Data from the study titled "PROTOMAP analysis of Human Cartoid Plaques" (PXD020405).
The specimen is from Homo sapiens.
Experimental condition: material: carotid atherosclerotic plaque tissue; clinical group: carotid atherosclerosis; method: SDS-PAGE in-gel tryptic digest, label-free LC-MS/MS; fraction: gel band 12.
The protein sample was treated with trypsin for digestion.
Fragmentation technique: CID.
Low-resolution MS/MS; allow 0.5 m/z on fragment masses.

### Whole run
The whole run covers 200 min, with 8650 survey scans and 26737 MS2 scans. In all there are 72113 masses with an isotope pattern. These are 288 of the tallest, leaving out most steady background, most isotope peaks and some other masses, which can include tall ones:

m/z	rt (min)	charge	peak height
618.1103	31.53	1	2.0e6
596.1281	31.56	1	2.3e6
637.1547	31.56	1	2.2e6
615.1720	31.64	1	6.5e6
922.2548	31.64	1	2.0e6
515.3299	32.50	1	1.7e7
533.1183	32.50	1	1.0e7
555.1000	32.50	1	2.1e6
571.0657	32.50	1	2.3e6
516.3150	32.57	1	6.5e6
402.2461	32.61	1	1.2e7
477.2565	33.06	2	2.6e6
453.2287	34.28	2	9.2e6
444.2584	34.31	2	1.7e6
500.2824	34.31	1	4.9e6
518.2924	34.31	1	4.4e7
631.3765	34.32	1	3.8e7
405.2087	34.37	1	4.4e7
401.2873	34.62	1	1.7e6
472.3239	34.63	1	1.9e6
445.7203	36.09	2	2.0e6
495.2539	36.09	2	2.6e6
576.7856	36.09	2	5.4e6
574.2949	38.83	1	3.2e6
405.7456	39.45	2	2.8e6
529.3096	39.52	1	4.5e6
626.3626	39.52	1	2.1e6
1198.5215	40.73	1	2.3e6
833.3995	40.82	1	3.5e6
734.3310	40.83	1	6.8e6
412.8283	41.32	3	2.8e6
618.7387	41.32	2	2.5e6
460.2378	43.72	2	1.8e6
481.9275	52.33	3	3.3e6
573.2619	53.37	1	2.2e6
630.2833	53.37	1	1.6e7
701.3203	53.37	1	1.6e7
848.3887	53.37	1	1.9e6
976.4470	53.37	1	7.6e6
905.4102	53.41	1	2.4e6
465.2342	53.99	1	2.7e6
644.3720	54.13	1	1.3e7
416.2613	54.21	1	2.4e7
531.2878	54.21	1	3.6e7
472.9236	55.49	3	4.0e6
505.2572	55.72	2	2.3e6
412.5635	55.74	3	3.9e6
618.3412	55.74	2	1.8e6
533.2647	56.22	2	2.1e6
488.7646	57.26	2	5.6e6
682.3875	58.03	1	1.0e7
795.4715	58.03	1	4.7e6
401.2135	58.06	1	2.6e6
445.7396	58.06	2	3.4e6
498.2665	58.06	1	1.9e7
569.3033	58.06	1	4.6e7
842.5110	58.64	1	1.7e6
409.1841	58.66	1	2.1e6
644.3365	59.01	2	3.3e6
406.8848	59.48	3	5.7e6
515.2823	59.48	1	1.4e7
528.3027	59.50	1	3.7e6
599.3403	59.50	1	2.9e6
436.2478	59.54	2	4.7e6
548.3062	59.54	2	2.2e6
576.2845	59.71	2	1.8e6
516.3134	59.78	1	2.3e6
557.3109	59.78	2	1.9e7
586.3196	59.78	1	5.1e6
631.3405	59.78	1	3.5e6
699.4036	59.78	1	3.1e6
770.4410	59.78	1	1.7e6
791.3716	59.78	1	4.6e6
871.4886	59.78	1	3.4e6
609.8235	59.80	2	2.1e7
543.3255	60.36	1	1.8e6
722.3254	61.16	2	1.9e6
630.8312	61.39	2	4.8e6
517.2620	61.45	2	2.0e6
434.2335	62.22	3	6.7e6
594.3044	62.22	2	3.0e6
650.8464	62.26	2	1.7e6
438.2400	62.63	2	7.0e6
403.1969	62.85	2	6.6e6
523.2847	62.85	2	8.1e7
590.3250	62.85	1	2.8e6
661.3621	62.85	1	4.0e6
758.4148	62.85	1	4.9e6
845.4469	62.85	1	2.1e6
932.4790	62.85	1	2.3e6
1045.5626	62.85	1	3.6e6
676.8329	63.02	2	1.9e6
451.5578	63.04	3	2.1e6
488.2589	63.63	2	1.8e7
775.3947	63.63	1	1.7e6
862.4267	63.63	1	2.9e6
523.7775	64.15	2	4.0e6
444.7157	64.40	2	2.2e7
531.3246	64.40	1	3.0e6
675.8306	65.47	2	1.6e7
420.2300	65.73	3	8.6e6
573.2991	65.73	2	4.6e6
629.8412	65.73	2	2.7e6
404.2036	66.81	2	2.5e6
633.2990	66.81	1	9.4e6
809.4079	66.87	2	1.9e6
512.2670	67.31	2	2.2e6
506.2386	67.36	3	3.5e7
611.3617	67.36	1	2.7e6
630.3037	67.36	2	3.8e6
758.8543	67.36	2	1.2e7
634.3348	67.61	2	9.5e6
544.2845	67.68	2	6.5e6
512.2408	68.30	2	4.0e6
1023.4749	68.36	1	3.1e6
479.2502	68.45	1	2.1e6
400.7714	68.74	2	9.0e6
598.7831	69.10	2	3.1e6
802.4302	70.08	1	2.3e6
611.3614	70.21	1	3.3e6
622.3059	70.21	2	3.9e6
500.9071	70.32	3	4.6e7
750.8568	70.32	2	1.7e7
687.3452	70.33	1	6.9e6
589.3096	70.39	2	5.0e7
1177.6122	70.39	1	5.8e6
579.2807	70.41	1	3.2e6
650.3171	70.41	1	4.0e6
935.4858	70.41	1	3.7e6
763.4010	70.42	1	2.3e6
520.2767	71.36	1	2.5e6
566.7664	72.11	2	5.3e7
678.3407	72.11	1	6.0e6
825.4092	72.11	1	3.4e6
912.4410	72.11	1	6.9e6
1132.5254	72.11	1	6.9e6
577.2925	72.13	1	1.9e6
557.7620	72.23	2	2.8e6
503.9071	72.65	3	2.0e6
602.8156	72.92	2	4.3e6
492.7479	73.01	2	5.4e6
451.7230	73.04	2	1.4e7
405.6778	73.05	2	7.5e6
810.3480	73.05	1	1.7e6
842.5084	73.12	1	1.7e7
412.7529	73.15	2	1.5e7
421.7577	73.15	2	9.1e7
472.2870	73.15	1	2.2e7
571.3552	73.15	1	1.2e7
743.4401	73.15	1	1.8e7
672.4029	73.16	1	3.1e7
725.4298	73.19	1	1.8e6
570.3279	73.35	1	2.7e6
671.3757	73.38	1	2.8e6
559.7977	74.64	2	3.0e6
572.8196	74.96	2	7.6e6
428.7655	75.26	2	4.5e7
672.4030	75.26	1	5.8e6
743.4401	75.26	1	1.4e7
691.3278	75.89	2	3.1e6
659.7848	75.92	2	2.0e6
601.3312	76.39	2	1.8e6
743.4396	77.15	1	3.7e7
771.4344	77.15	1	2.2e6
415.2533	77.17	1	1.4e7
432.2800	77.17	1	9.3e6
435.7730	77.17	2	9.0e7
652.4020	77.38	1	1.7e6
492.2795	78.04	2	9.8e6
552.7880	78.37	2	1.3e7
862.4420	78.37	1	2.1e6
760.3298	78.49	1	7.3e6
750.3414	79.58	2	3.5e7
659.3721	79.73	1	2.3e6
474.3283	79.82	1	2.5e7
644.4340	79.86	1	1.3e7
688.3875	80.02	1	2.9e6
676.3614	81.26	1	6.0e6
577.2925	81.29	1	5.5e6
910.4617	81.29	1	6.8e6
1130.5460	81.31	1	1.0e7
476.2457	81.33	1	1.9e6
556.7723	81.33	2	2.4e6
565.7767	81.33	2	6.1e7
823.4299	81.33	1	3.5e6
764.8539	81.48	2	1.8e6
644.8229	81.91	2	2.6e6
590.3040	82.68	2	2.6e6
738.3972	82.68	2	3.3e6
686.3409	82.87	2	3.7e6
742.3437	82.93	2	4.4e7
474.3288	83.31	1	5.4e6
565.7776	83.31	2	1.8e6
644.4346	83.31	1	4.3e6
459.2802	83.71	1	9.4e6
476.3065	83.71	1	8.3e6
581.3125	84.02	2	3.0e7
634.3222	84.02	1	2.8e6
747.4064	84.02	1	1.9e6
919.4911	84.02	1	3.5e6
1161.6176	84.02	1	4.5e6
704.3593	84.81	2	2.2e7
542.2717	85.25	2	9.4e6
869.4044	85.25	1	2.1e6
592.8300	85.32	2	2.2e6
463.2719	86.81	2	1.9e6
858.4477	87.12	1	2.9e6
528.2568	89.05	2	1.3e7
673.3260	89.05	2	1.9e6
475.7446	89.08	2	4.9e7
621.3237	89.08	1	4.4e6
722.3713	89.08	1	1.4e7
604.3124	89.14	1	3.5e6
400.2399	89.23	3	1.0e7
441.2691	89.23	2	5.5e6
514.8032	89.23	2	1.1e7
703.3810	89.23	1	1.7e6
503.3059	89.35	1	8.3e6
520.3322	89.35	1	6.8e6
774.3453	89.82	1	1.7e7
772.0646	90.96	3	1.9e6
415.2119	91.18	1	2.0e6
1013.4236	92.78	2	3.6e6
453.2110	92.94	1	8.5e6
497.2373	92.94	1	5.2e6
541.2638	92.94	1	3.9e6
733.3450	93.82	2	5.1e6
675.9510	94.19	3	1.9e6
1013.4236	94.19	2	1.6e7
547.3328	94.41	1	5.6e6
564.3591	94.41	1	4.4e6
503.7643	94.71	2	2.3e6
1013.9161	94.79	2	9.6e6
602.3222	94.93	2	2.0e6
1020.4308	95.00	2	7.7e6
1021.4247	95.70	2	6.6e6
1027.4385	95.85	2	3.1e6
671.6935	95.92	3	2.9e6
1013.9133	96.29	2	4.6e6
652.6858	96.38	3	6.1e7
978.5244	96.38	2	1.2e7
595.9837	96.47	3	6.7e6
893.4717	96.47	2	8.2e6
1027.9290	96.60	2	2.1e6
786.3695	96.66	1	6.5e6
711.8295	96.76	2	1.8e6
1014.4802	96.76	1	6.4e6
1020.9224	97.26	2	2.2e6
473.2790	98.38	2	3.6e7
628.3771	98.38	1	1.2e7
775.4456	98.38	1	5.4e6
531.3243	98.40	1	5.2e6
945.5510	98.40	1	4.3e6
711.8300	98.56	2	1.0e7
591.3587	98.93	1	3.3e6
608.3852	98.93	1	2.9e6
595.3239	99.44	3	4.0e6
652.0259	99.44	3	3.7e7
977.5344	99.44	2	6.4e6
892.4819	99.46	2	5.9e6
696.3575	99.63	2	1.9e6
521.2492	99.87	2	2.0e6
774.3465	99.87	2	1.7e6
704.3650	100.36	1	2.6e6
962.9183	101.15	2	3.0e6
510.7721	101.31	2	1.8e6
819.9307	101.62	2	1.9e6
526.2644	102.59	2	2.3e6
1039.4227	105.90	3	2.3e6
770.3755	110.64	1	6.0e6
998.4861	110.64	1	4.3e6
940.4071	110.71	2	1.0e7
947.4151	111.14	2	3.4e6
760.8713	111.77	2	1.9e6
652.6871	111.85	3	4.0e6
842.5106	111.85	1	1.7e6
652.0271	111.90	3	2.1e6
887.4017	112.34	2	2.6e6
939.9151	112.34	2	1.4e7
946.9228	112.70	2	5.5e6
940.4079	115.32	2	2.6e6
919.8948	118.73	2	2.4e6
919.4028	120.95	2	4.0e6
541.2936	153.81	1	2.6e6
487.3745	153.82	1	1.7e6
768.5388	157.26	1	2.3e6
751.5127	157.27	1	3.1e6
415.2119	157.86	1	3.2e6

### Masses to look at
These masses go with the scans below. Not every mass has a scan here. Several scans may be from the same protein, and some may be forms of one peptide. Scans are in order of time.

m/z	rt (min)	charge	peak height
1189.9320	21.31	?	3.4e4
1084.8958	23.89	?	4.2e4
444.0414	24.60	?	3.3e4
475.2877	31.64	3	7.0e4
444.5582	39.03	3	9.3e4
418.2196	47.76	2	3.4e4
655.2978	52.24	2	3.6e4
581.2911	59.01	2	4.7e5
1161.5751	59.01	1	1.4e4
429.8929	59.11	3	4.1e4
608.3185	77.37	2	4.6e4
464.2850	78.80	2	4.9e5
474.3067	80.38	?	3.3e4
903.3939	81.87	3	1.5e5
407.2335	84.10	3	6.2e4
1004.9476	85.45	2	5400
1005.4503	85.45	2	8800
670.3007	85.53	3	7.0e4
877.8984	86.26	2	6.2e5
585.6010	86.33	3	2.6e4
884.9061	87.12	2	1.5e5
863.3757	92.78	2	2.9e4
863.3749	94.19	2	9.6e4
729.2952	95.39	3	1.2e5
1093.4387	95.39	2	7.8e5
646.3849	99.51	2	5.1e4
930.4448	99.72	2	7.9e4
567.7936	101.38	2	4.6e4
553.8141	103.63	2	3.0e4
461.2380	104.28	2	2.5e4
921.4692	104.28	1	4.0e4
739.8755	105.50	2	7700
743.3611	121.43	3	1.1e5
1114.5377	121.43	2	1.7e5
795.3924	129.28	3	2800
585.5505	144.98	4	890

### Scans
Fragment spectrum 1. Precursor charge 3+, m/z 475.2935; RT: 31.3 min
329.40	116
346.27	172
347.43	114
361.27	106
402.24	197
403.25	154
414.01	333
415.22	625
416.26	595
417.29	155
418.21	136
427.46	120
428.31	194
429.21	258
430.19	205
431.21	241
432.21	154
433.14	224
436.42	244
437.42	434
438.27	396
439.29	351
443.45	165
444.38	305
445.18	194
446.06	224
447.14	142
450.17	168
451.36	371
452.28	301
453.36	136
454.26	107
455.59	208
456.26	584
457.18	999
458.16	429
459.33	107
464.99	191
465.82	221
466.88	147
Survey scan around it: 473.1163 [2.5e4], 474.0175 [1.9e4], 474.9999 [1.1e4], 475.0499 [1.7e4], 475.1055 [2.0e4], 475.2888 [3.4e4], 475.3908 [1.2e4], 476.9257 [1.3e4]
ID: not identified

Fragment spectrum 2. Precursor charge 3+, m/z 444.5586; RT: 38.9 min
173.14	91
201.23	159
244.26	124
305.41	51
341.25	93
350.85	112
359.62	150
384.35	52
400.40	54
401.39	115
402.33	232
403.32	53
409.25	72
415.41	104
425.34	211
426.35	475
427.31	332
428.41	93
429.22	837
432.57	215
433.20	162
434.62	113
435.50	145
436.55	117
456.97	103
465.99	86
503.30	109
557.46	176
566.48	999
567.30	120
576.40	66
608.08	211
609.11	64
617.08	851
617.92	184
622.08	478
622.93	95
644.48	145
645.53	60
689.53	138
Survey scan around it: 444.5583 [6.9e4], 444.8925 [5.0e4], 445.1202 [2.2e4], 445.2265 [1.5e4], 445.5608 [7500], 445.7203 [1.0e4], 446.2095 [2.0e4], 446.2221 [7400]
ID: VTAHAEGYTPSAK 0.99
Peak annotations: 173.14 = a2, 201.23 = b2, 244.26 = a3, 384.35 = y4-H2O, 402.33 = y4, 403.32 = y4 M+1, 409.25 = b4, 415.41 = b8^2+, 456.97 = b9-H2O^2+, 465.99 = b9^2+, 503.30 = y5, 566.48 = y11^2+, 617.08 = y12^2+

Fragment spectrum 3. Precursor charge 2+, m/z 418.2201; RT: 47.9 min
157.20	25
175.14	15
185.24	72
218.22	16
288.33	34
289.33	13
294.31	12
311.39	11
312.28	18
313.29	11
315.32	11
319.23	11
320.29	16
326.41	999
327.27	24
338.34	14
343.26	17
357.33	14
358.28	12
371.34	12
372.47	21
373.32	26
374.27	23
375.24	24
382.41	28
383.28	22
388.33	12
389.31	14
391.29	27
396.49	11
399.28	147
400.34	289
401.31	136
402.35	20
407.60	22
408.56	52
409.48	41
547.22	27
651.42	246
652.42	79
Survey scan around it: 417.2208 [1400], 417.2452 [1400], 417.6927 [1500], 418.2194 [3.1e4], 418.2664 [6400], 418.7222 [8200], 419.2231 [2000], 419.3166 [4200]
ID: EGTLM(ox)IR 0.55 or ASSEATIR isolated at M+1 0.15
Peak annotations (first sequence): 157.20 = y1-H2O, 373.32 = a4

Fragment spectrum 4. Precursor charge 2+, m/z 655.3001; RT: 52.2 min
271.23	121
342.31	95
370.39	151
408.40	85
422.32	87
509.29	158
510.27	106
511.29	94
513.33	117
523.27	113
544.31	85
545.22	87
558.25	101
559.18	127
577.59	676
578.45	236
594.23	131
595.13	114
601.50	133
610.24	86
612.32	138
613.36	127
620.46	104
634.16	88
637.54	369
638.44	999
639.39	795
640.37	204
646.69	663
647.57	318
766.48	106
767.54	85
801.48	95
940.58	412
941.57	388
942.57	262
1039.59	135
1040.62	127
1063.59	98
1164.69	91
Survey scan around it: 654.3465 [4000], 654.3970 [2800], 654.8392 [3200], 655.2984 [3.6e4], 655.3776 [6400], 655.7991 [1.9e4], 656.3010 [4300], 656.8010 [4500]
ID: GVNVC(pam)QETC(cam)TK 0.90
Peak annotations: 271.23 = b3, 342.31 = a4, 370.39 = b4, 408.40 = y3, 509.29 = y4, 544.31 = b5, 577.59 = y9^2+, 638.44 = y5, 646.69 = prec-H2O^2+, 766.48 = y6, 801.48 = b7, 940.58 = y7, 1039.59 = y8

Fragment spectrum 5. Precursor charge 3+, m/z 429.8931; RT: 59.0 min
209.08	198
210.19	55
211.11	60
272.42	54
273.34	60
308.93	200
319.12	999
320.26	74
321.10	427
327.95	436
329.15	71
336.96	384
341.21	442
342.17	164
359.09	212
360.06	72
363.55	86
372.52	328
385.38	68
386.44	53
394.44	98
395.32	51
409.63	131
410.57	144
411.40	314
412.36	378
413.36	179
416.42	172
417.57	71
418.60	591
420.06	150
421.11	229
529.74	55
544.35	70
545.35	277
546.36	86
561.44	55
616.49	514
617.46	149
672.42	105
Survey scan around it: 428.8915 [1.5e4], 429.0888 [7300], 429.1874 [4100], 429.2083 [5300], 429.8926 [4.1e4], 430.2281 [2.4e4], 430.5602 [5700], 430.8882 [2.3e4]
ID: none found

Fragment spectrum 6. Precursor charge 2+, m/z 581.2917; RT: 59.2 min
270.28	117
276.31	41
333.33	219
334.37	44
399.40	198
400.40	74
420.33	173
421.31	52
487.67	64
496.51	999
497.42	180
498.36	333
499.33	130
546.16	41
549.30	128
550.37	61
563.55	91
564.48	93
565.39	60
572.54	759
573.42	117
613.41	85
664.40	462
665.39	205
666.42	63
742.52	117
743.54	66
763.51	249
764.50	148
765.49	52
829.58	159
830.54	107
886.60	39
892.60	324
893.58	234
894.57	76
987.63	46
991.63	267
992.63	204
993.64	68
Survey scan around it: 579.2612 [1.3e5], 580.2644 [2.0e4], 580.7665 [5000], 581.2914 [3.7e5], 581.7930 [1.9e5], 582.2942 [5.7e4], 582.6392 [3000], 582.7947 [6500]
ID: AVVEVDESGTR 0.99
Peak annotations: 270.28 = b3, 276.31 = y2, 333.33 = y3, 399.40 = b4, 400.40 = b4 M+1, 420.33 = y4, 421.31 = y4 M+1, 496.51 = y9^2+, 498.36 = b5, 499.33 = b5 M+1, 546.16 = y10^2+, 549.30 = y5, 550.37 = y5 M+1, 572.54 = prec-H2O^2+, 613.41 = b6, 664.40 = y6, 665.39 = y6 M+1, 742.52 = b7, 743.54 = b7 M+1, 763.51 = y7, 764.50 = y7 M+1, 829.58 = b8, 830.54 = b8 M+1, 886.60 = b9, 892.60 = y8, 893.58 = y8 M+1, 987.63 = b10, 991.63 = y9, 992.63 = y9 M+1

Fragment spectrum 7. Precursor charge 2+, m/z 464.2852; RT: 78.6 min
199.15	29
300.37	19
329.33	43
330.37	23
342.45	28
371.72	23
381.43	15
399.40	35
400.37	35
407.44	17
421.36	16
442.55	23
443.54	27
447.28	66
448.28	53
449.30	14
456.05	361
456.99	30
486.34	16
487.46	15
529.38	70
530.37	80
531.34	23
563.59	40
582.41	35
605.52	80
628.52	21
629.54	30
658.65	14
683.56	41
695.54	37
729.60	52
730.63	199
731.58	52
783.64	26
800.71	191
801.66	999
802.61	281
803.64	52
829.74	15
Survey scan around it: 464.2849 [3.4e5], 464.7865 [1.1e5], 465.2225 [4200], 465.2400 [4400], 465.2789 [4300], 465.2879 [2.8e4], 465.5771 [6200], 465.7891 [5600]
ID: unassigned

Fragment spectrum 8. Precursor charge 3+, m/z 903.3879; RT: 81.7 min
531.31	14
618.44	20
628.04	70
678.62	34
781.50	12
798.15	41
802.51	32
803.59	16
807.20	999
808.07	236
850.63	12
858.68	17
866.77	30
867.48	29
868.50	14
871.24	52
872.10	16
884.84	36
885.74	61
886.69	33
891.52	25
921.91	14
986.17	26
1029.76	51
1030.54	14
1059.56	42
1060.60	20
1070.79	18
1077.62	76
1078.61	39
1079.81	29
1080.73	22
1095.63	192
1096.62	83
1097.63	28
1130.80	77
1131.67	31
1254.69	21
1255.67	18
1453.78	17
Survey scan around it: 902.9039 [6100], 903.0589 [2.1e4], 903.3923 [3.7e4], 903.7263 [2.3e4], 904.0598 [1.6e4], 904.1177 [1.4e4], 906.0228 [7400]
ID: SSSSVTTSETQ(deam)PC(cam)TPSSSDYSDLQR 0.20 or SSSSVTTSETQPC(cam)TPSSSDYSDLQ(deam)R 0.15 or SSSSVTTSETQPC(cam)TPSSSDYSDLQR isolated at M+1 0.05
Peak annotations (first sequence): 628.04 = y11^2+, 678.62 = y12^2+, 807.20 = y14^2+, 871.24 = y15^2+, 1254.69 = y11, 1255.67 = y11 M+1

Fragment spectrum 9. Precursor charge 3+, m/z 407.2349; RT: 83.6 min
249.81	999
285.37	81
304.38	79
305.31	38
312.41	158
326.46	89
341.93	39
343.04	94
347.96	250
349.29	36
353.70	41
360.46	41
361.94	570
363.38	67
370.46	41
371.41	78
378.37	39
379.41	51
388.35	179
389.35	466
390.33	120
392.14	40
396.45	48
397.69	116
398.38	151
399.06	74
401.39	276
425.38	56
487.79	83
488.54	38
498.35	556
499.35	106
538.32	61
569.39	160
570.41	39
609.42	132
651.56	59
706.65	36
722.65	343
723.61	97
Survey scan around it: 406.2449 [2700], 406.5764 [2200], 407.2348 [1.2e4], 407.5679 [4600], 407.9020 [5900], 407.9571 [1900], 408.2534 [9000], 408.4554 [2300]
ID: AAVQKAIPMYK 0.80
Peak annotations: 249.81 = b5^2+, 285.37 = b6^2+, 326.46 = y5^2+, 341.93 = b7^2+, 361.94 = y6^2+, 401.39 = prec-H2O^3+, 498.35 = b5, 499.35 = b5 M+1, 538.32 = y4, 569.39 = b6, 570.41 = b6 M+1, 651.56 = y5, 722.65 = y6, 723.61 = y6 M+1

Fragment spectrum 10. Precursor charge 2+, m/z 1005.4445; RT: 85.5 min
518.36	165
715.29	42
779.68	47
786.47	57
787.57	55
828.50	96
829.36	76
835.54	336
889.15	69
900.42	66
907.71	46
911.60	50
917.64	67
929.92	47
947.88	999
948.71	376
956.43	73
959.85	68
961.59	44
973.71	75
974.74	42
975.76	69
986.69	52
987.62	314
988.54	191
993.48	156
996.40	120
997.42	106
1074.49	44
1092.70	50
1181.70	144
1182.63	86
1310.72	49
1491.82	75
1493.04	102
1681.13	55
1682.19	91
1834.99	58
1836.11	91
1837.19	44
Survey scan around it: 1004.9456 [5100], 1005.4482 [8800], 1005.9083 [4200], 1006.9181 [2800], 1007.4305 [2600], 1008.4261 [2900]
ID: DGRPLC(cam)EPC(cam)YQDTLER isolated at M+1 0.50
Peak annotations: 518.36 = y4, 828.50 = b7, 947.88 = y15^2+, 996.40 = prec-H2O^2+, 1181.70 = y9, 1182.63 = y9 M+1, 1310.72 = y10, 1491.82 = b12, 1681.13 = y13, 1834.99 = b15

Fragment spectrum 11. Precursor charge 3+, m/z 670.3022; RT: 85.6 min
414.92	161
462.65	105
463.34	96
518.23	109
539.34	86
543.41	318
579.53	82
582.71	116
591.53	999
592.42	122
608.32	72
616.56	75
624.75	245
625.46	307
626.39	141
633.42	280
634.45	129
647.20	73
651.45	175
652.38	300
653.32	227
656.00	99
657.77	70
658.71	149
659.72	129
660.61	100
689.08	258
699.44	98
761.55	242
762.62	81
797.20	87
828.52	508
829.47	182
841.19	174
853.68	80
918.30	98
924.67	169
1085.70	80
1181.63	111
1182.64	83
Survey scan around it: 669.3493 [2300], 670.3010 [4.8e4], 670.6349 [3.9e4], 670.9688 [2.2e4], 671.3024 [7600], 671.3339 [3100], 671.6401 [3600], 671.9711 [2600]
ID: DGRPLC(cam)EPC(cam)YQDTLER 0.99
Peak annotations: 414.92 = b7^2+, 463.34 = b8^2+, 518.23 = y4, 539.34 = b5, 591.53 = y9^2+, 624.75 = b10^2+, 633.42 = y5, 634.45 = y5 M+1, 656.00 = y10^2+, 689.08 = b11^2+, 699.44 = b6, 761.55 = y6, 762.62 = y6 M+1, 797.20 = b13^2+, 828.52 = b7, 829.47 = b7 M+1, 841.19 = y13^2+, 853.68 = b14^2+, 918.30 = b15^2+, 924.67 = y7, 1085.70 = b9, 1181.63 = y9, 1182.64 = y9 M+1

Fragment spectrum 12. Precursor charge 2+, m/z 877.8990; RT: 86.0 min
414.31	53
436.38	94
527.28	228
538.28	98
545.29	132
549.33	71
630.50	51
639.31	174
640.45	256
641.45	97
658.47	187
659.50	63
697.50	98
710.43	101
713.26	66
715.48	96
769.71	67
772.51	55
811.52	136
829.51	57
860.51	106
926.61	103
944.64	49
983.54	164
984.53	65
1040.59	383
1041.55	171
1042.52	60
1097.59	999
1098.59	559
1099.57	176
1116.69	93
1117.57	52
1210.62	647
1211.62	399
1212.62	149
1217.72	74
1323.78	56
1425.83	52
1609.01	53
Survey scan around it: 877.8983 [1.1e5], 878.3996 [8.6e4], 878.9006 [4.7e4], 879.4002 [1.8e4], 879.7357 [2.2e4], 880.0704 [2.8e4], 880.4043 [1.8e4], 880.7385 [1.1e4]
ID: GC(cam)ITIIGGGDTATC(cam)C(cam)AK 0.99
Peak annotations: 414.31 = b4-H2O, 527.28 = b5-H2O, 538.28 = y4, 545.29 = b5, 549.33 = y11^2+, 630.50 = a6, 639.31 = y5, 640.45 = b6-H2O, 641.45 = b6-H2O M+1, 658.47 = b6, 659.50 = b6 M+1, 697.50 = b7-H2O, 710.43 = y6, 713.26 = y14^2+, 715.48 = b7, 769.71 = y15^2+, 772.51 = b8, 811.52 = y7 or b9-H2O, 829.51 = b9, 926.61 = b10-H2O or y8, 944.64 = b10, 983.54 = y9, 984.53 = y9 M+1, 1040.59 = y10, 1041.55 = y10 M+1, 1097.59 = y11, 1098.59 = y11 M+1, 1116.69 = b12, 1117.57 = b12 M+1, 1210.62 = y12, 1211.62 = y12 M+1, 1217.72 = b13, 1323.78 = y13, 1609.01 = b16

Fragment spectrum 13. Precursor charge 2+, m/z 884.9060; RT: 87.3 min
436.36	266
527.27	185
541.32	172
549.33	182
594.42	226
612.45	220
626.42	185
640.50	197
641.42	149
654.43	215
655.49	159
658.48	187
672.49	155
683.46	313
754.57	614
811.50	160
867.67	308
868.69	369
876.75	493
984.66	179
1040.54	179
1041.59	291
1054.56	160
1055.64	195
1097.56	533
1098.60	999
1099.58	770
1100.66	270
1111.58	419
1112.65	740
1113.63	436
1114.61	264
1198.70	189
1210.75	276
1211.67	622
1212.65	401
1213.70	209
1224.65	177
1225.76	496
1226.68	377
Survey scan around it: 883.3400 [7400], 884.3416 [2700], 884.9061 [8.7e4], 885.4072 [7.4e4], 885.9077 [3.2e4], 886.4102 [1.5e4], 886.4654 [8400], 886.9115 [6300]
ID: GC(pam)ITIIGGGDTATC(cam)C(cam)AK 0.35
Peak annotations: 541.32 = b5-H2O, 549.33 = y11^2+, 654.43 = b6-H2O, 672.49 = b6, 811.50 = y7, 876.75 = prec-NH3^2+, 1040.54 = y10, 1041.59 = b11-H2O, 1097.56 = y11, 1210.75 = y12

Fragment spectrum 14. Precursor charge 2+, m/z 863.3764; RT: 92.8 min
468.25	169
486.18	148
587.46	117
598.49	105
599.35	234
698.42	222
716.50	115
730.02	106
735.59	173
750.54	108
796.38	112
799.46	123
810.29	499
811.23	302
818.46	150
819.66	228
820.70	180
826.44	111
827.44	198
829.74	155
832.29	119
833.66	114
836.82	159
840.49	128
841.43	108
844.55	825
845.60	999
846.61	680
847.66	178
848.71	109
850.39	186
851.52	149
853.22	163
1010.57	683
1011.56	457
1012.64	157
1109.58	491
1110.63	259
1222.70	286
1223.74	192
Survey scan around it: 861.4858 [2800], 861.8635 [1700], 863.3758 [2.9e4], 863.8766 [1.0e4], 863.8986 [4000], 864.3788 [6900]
ID: EDSTALVC(cam)DNGSGLC(cam)K 0.90
Peak annotations: 486.18 = b5-H2O, 599.35 = b6-H2O, 698.42 = b7-H2O, 716.50 = b7, 735.59 = y7, 850.39 = y8, 1010.57 = y9, 1011.56 = y9 M+1, 1109.58 = y10, 1110.63 = y10 M+1, 1222.70 = y11, 1223.74 = y11 M+1

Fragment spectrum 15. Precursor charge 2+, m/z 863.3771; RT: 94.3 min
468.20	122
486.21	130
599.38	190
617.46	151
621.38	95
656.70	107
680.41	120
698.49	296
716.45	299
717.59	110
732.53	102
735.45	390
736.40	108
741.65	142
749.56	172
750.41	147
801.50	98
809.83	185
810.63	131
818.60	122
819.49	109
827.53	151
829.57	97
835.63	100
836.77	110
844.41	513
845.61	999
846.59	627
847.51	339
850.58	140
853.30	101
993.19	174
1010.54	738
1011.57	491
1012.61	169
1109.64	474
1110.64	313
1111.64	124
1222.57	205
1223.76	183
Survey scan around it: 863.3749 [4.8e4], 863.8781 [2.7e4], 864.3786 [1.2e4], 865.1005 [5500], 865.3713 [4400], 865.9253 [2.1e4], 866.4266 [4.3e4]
Same precursor as scan 14, but 2 min later. Recurring here: scan 14's b7, y7, y8, y9, y10 and y11.
ID: EDSTALVC(cam)DNGSGLC(cam)K 0.90
Peak annotations: 486.21 = b5-H2O, 599.38 = b6-H2O, 617.46 = b6, 621.38 = y6, 698.49 = b7-H2O, 716.45 = b7, 717.59 = b7 M+1, 735.45 = y7, 736.40 = y7 M+1, 741.65 = y14^2+, 850.58 = y8, 1010.54 = y9, 1011.57 = y9 M+1, 1109.64 = y10, 1110.64 = y10 M+1, 1222.57 = y11, 1223.76 = y11 M+1

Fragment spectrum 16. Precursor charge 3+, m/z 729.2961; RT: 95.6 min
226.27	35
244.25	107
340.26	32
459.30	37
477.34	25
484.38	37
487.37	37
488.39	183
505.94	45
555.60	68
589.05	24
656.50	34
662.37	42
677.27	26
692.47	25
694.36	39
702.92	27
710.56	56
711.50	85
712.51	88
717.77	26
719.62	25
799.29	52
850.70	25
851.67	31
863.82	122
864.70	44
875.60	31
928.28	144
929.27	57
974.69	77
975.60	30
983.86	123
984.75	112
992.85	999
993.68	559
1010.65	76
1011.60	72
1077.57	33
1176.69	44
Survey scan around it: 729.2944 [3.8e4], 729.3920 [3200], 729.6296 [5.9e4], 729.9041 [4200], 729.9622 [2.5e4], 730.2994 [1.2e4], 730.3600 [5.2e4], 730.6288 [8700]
ID: (ac)-C(cam)EEEDSTALVC(cam)DNGSGLC(cam)K 0.90
Peak annotations: 459.30 = y4-H2O, 477.34 = y4, 505.94 = y9^2+, 863.82 = y16^2+, 928.28 = y17^2+, 983.86 = y18-NH3^2+ or y18-H2O^2+, 992.85 = y18^2+, 1077.57 = b9

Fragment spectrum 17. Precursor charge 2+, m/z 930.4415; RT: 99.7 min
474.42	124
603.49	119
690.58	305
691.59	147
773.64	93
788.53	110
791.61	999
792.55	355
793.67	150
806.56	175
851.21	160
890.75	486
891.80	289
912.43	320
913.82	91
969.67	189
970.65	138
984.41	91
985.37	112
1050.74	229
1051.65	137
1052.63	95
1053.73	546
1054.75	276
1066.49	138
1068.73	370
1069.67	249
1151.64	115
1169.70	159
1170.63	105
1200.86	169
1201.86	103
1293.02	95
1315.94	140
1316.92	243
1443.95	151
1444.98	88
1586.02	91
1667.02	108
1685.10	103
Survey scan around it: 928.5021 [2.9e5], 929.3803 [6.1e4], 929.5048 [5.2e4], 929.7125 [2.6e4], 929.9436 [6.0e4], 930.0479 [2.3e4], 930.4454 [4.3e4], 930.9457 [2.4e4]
ID: GTQEQDFYVTSETVVR isolated at M+1 0.90
Peak annotations: 474.42 = y4, 603.49 = y5, 690.58 = y6, 691.59 = y6 M+1, 773.64 = y7-H2O, 788.53 = b7-H2O, 791.61 = y7, 792.55 = y7 M+1, 806.56 = b7, 851.21 = y14^2+, 890.75 = y8, 891.80 = y8 M+1, 969.67 = b8, 970.65 = b8 M+1, 1050.74 = b9-H2O, 1053.73 = y9, 1054.75 = y9 M+1, 1068.73 = b9, 1069.67 = b9 M+1, 1151.64 = b10-H2O, 1169.70 = b10, 1170.63 = b10 M+1, 1200.86 = y10, 1201.86 = y10 M+1, 1315.94 = y11, 1443.95 = y12, 1444.98 = y12 M+1, 1586.02 = b14, 1667.02 = b15-H2O, 1685.10 = b15

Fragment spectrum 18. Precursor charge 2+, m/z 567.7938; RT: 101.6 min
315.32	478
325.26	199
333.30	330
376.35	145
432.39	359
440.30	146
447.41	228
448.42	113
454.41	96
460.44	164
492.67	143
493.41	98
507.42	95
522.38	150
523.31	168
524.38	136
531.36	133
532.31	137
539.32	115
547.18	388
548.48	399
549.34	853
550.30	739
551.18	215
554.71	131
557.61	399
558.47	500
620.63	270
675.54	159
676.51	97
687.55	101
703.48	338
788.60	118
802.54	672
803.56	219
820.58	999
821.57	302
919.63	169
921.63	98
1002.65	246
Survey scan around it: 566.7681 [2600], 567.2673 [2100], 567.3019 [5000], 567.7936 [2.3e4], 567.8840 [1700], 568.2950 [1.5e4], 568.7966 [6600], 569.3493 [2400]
ID: unknown

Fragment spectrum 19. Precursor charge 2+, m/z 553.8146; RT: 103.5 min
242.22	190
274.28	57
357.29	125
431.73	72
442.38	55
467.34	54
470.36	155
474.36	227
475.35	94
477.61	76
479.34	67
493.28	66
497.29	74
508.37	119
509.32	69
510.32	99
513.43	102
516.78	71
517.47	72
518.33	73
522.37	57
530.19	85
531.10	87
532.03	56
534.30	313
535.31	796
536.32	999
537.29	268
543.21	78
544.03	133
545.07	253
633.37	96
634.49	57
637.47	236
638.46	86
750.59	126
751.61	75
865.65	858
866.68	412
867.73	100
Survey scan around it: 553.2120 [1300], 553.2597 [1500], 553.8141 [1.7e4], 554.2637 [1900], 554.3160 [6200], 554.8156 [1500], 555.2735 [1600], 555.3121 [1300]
ID: LQDLYSIVR 0.99
Peak annotations: 242.22 = b2, 274.28 = y2, 357.29 = b3, 442.38 = a4, 470.36 = b4, 474.36 = y4, 475.35 = y4 M+1, 497.29 = y8^2+, 545.07 = prec-H2O^2+, 633.37 = b5, 637.47 = y5, 638.46 = y5 M+1, 750.59 = y6, 751.61 = y6 M+1, 865.65 = y7, 866.68 = y7 M+1

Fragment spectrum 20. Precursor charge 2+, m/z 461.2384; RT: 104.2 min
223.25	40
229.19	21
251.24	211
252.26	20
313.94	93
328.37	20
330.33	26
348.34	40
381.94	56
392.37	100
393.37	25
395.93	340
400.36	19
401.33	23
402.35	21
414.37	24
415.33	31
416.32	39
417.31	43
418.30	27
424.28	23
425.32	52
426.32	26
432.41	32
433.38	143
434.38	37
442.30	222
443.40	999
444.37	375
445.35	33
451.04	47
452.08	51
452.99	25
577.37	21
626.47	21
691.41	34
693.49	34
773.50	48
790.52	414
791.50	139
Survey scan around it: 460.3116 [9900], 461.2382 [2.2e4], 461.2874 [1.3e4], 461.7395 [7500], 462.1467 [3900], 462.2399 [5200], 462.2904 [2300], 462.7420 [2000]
ID: DLYANNVL 0.98
Peak annotations: 229.19 = b2, 328.37 = y3-NH3, 392.37 = b3, 393.37 = b3 M+1, 442.30 = y4-NH3, 577.37 = b5, 691.41 = b6, 693.49 = y6, 773.50 = b7-NH3, 790.52 = b7, 791.50 = b7 M+1

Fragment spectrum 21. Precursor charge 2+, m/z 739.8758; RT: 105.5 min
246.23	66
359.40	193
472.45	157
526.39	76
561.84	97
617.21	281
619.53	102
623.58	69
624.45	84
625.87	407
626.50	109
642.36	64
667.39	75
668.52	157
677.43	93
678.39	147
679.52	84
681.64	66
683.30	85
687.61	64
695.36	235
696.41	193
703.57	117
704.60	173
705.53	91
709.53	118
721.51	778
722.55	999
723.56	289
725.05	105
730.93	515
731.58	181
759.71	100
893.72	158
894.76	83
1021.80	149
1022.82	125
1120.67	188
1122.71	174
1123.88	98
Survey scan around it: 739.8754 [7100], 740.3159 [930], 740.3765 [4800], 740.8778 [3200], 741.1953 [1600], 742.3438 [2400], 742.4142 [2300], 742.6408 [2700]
ID: DIGATQC(cam)NFILAR 0.99
Peak annotations: 246.23 = y2, 359.40 = y3, 472.45 = y4, 561.84 = y9^2+, 619.53 = y5, 625.87 = y11^2+, 730.93 = prec-H2O^2+, 893.72 = y7, 894.76 = y7 M+1, 1021.80 = y8, 1120.67 = b10, 1122.71 = y9, 1123.88 = y9 M+1

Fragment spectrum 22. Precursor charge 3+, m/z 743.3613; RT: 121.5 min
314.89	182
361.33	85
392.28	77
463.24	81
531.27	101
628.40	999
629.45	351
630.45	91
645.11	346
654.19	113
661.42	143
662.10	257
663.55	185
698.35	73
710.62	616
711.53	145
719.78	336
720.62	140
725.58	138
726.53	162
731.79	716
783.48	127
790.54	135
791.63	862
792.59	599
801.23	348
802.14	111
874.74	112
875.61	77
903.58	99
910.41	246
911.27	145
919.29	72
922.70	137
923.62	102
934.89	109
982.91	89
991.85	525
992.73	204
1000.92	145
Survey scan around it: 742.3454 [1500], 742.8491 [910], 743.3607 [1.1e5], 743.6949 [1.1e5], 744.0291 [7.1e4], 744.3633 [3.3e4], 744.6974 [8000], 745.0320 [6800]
ID: DLYANNVLSGGTTMYPGIADR 0.99
Peak annotations: 314.89 = y6^2+, 361.33 = y3, 392.28 = b3, 463.24 = b4, 531.27 = y5, 628.40 = y6, 629.45 = y6 M+1, 645.11 = b13-H2O^2+, 654.19 = b13^2+, 663.55 = y13^2+ or a6, 710.62 = b14-H2O^2+, 719.78 = b14^2+, 790.54 = b7, 791.63 = y7, 801.23 = b15^2+, 874.74 = y17-H2O^2+, 903.58 = b8, 919.29 = y18^2+, 922.70 = y8, 923.62 = y8 M+1, 934.89 = b18^2+, 1000.92 = y19^2+

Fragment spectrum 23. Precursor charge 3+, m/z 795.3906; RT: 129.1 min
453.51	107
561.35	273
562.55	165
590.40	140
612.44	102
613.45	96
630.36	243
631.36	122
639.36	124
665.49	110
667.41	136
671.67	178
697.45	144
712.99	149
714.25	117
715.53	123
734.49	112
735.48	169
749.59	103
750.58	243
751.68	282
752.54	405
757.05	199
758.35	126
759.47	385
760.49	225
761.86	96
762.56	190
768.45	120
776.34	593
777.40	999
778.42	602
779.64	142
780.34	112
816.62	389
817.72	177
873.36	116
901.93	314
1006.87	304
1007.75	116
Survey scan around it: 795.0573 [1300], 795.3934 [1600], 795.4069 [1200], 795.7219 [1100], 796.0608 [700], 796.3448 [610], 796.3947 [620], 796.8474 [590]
ID: no reliable match

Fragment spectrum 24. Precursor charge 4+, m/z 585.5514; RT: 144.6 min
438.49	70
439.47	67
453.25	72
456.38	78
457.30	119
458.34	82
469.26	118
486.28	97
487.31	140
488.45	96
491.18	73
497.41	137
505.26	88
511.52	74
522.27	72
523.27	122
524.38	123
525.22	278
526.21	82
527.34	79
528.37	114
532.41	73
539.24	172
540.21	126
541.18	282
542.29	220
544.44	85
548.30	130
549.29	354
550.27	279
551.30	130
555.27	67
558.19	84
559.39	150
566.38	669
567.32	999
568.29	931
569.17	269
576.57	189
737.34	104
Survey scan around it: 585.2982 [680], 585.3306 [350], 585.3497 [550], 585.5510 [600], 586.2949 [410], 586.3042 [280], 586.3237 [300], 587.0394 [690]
ID: unknown

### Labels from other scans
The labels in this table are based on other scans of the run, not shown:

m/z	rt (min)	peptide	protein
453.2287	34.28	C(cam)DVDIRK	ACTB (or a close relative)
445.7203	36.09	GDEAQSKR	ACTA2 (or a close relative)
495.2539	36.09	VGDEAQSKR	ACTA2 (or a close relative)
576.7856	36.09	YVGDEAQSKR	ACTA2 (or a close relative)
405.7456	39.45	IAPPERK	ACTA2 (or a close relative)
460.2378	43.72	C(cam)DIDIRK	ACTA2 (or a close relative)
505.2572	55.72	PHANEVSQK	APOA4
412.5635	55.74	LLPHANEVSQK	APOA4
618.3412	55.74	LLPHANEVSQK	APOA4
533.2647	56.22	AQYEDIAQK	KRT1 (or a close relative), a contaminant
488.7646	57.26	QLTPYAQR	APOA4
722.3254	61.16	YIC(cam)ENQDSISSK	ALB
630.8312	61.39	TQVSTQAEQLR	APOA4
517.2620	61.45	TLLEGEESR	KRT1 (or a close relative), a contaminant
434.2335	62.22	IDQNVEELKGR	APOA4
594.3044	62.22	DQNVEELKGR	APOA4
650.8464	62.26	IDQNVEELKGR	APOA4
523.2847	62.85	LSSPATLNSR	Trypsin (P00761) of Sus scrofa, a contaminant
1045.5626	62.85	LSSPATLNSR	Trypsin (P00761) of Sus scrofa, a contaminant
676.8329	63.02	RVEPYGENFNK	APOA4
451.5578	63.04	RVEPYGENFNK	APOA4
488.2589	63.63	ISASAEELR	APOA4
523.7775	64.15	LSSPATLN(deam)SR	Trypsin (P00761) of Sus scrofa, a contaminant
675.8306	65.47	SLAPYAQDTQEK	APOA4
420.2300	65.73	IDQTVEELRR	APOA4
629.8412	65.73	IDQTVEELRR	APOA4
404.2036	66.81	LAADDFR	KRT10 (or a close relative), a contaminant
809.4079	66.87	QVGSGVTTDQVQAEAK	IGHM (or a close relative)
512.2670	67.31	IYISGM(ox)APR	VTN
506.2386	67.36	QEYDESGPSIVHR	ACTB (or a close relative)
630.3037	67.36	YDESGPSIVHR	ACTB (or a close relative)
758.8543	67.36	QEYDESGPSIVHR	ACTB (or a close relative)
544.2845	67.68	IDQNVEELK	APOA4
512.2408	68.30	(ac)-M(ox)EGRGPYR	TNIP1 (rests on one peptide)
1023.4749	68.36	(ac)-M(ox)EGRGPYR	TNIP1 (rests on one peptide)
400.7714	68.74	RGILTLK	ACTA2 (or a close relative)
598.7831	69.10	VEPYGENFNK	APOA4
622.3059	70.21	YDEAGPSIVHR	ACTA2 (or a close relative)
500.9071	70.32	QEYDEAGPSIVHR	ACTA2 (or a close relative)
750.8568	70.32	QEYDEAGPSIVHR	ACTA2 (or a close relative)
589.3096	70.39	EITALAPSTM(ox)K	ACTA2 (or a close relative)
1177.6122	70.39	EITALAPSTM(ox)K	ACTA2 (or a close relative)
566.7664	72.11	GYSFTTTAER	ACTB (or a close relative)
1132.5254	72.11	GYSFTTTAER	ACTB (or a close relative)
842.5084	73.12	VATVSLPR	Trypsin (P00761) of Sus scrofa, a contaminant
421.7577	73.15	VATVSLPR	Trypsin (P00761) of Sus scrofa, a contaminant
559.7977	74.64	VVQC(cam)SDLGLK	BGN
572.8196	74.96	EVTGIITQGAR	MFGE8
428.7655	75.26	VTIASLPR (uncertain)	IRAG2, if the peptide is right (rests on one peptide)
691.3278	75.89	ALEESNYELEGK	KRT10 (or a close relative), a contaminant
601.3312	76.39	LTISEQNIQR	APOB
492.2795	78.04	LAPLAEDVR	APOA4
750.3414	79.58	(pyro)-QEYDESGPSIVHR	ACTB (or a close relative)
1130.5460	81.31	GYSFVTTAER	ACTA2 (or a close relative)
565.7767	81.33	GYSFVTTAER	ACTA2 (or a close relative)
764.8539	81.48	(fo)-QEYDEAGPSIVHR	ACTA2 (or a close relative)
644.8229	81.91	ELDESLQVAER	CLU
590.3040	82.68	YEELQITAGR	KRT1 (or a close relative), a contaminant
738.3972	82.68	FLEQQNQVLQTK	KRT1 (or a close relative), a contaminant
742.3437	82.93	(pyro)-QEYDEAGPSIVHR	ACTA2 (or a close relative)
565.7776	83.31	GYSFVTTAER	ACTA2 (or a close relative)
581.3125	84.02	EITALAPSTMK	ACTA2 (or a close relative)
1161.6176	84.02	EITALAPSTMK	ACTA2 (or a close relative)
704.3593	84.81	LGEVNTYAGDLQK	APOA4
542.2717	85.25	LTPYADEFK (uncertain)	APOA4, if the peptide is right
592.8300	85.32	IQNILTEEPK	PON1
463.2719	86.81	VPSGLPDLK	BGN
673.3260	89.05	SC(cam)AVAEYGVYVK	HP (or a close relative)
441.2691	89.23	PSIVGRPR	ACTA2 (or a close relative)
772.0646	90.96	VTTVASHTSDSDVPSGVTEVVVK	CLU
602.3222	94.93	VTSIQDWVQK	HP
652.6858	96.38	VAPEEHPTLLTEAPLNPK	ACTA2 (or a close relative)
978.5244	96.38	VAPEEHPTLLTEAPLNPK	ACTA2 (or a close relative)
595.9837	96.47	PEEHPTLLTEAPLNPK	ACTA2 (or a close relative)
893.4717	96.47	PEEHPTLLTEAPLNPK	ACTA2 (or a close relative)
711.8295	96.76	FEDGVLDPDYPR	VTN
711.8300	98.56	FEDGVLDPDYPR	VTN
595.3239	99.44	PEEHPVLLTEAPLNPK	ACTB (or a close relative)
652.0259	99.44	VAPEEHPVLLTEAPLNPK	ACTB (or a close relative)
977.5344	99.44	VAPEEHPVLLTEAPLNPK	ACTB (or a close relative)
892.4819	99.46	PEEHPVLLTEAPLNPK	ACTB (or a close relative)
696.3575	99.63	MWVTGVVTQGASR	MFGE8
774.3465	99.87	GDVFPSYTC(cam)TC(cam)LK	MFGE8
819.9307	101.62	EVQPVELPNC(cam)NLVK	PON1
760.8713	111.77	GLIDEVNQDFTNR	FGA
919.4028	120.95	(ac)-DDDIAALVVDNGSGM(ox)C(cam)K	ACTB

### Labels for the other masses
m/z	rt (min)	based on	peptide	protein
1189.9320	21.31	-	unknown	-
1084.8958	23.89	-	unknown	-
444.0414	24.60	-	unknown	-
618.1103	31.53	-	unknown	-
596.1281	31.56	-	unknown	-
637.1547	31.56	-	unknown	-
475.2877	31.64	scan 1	unknown	-
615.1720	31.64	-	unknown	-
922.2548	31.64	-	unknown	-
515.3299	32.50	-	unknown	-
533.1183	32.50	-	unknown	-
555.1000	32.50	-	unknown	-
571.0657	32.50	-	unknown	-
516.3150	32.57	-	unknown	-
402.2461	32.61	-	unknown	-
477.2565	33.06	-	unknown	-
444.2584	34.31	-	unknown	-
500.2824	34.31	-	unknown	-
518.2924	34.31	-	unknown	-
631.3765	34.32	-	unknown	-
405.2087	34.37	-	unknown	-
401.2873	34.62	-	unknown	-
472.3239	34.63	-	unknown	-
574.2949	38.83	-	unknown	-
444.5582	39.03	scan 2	VTAHAEGYTPSAK	AEBP1
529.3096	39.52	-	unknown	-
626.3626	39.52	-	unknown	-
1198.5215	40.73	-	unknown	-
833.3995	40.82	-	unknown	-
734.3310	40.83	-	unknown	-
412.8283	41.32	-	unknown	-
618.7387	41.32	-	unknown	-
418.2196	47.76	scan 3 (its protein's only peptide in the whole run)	EGTLM(ox)IR (uncertain)	TNIK, if the peptide is right (rests on one peptide)
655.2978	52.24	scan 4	GVNVC(pam)QETC(cam)TK	KLKB1
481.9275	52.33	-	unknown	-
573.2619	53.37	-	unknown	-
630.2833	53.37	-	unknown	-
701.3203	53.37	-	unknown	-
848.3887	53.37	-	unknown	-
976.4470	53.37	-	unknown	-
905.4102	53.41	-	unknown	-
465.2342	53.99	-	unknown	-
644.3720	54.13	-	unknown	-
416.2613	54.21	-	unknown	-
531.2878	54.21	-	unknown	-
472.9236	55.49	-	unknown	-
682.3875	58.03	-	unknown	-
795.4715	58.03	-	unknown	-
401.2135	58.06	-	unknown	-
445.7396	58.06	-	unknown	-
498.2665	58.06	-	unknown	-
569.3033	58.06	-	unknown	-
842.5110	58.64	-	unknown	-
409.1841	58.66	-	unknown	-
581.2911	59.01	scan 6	AVVEVDESGTR	SERPINA5
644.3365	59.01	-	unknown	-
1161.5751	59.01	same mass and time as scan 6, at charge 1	AVVEVDESGTR	SERPINA5
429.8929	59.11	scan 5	unknown	-
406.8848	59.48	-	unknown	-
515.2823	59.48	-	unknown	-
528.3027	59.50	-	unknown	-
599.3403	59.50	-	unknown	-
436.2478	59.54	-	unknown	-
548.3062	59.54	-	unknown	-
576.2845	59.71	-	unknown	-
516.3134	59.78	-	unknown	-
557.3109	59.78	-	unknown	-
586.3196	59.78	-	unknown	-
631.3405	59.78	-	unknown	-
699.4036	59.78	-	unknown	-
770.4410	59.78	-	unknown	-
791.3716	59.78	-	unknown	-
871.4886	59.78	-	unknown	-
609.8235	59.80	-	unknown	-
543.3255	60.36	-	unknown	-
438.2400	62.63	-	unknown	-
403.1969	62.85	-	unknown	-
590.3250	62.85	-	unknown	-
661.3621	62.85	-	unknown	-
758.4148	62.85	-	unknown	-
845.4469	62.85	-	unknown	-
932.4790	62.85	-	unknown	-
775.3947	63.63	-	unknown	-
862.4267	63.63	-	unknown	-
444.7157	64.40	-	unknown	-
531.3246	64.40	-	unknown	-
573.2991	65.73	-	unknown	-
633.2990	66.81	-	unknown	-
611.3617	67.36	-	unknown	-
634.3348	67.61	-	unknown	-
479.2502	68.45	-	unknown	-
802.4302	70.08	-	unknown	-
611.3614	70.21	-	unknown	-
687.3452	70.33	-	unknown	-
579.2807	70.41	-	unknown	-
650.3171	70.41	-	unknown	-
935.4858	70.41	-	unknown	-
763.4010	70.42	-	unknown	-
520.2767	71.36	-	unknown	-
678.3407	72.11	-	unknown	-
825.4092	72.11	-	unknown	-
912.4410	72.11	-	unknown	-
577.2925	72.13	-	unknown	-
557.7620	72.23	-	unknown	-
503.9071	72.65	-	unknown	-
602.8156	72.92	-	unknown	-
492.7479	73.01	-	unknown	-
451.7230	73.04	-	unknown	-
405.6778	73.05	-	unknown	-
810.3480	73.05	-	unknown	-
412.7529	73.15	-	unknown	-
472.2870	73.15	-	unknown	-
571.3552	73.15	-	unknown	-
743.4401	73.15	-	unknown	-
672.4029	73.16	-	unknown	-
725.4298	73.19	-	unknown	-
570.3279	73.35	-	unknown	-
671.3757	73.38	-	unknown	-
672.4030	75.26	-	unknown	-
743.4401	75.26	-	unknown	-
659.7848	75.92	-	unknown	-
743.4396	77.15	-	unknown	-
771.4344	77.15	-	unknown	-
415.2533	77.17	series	probably an ethoxylated polymer, in a series with steps of C2H4O	-
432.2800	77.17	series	probably an ethoxylated polymer, in a series with steps of C2H4O	-
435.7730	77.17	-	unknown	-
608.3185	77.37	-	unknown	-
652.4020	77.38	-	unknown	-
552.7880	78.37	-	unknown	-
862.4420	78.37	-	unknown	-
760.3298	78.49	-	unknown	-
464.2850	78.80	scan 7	unknown	-
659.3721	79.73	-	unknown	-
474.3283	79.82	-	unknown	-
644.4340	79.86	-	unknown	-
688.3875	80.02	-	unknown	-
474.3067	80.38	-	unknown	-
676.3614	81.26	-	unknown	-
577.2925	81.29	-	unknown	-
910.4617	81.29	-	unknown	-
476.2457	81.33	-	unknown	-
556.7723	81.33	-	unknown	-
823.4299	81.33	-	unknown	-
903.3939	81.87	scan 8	SSSSVTTSETQ(deam)PC(cam)TPSSSDYSDLQR (only a guess)	VASP, if the peptide is right
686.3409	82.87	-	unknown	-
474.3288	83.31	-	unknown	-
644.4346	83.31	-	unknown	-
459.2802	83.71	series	probably an ethoxylated polymer, in a series with steps of C2H4O	-
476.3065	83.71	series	probably an ethoxylated polymer, in a series with steps of C2H4O	-
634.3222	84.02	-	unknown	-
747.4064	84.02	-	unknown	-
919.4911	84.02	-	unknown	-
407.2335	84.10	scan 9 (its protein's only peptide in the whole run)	AAVQKAIPMYK (uncertain)	ATP6V1E1, if the peptide is right (rests on one peptide)
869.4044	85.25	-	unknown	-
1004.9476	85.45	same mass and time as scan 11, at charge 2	DGRPLC(cam)EPC(cam)YQDTLER	FBLIM1
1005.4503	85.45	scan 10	DGRPLC(cam)EPC(cam)YQDTLER isolated at M+1 (uncertain)	FBLIM1, if the peptide is right
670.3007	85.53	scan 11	DGRPLC(cam)EPC(cam)YQDTLER	FBLIM1
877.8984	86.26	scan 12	GC(cam)ITIIGGGDTATC(cam)C(cam)AK	PGK1
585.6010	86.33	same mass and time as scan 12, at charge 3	GC(cam)ITIIGGGDTATC(cam)C(cam)AK	PGK1
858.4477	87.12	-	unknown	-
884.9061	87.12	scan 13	GC(pam)ITIIGGGDTATC(cam)C(cam)AK (only a guess)	PGK1, if the peptide is right
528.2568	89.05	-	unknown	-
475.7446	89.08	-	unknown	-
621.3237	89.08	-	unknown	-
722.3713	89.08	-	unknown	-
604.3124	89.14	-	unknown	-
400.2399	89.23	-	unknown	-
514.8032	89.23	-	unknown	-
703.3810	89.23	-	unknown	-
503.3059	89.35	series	probably an ethoxylated polymer, in a series with steps of C2H4O	-
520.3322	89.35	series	probably an ethoxylated polymer, in a series with steps of C2H4O	-
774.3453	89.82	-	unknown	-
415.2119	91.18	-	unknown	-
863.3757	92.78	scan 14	EDSTALVC(cam)DNGSGLC(cam)K	ACTA2
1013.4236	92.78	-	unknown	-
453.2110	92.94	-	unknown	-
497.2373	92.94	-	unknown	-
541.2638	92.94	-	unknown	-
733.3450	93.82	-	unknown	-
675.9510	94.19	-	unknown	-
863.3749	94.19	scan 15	EDSTALVC(cam)DNGSGLC(cam)K	ACTA2
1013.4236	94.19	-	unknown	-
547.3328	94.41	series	probably an ethoxylated polymer, in a series with steps of C2H4O	-
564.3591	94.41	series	probably an ethoxylated polymer, in a series with steps of C2H4O	-
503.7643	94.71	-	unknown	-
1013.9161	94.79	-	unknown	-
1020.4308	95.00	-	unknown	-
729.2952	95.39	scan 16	(ac)-C(cam)EEEDSTALVC(cam)DNGSGLC(cam)K	ACTA2
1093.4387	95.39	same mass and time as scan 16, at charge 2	(ac)-C(cam)EEEDSTALVC(cam)DNGSGLC(cam)K	ACTA2
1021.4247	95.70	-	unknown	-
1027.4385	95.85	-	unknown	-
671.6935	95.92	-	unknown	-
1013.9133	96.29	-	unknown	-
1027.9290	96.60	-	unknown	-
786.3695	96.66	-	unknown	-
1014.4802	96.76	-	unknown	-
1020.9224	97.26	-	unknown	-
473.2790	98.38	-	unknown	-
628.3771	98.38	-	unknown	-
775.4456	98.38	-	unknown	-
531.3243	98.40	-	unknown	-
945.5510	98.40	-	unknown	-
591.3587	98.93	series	probably an ethoxylated polymer, in a series with steps of C2H4O	-
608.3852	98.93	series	probably an ethoxylated polymer, in a series with steps of C2H4O	-
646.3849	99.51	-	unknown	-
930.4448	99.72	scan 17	GTQEQDFYVTSETVVR isolated at M+1	SERPINA5
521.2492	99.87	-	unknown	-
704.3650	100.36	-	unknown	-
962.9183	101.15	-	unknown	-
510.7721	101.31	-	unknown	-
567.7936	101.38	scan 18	unknown	-
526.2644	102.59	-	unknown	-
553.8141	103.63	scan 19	LQDLYSIVR	COL18A1
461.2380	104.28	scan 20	DLYANNVL	ACTA2 (or a close relative)
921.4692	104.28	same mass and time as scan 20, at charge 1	DLYANNVL	ACTA2 (or a close relative)
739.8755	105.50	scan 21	DIGATQC(cam)NFILAR	AEBP1
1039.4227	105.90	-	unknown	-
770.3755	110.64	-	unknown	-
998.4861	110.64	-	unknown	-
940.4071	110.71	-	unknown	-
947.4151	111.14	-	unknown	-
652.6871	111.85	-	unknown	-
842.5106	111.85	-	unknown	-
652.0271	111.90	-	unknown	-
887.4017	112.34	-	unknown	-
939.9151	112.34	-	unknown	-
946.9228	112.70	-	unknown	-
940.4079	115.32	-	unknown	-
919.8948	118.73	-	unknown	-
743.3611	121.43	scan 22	DLYANNVLSGGTTMYPGIADR	ACTA2 (or a close relative)
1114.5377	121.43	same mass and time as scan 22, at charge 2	DLYANNVLSGGTTMYPGIADR	ACTA2 (or a close relative)
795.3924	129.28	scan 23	unknown	-
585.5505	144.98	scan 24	unknown	-
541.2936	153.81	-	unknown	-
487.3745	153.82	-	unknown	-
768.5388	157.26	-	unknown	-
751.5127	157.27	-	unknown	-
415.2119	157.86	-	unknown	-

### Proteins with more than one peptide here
- Scans 2 and 21: 2 peptides of Adipocyte enhancer-binding protein 1 (AEBP1, Q8IUX7). These scans cover residues 953-965 and 972-984 of its 1158 residues.
- Scans 6 and 17: 2 peptides of Plasma serine protease inhibitor (SERPINA5, P05154). These scans cover residues 217-232 and 351-361 of its 406 residues.
- Scans 14, 15, 16, 20 and 22: 4 peptides of Actin, aortic smooth muscle (ACTA2, P62736). These scans cover residues 2-20 and 294-314 of its 377 residues. 2 of the peptides could also come from a close relative.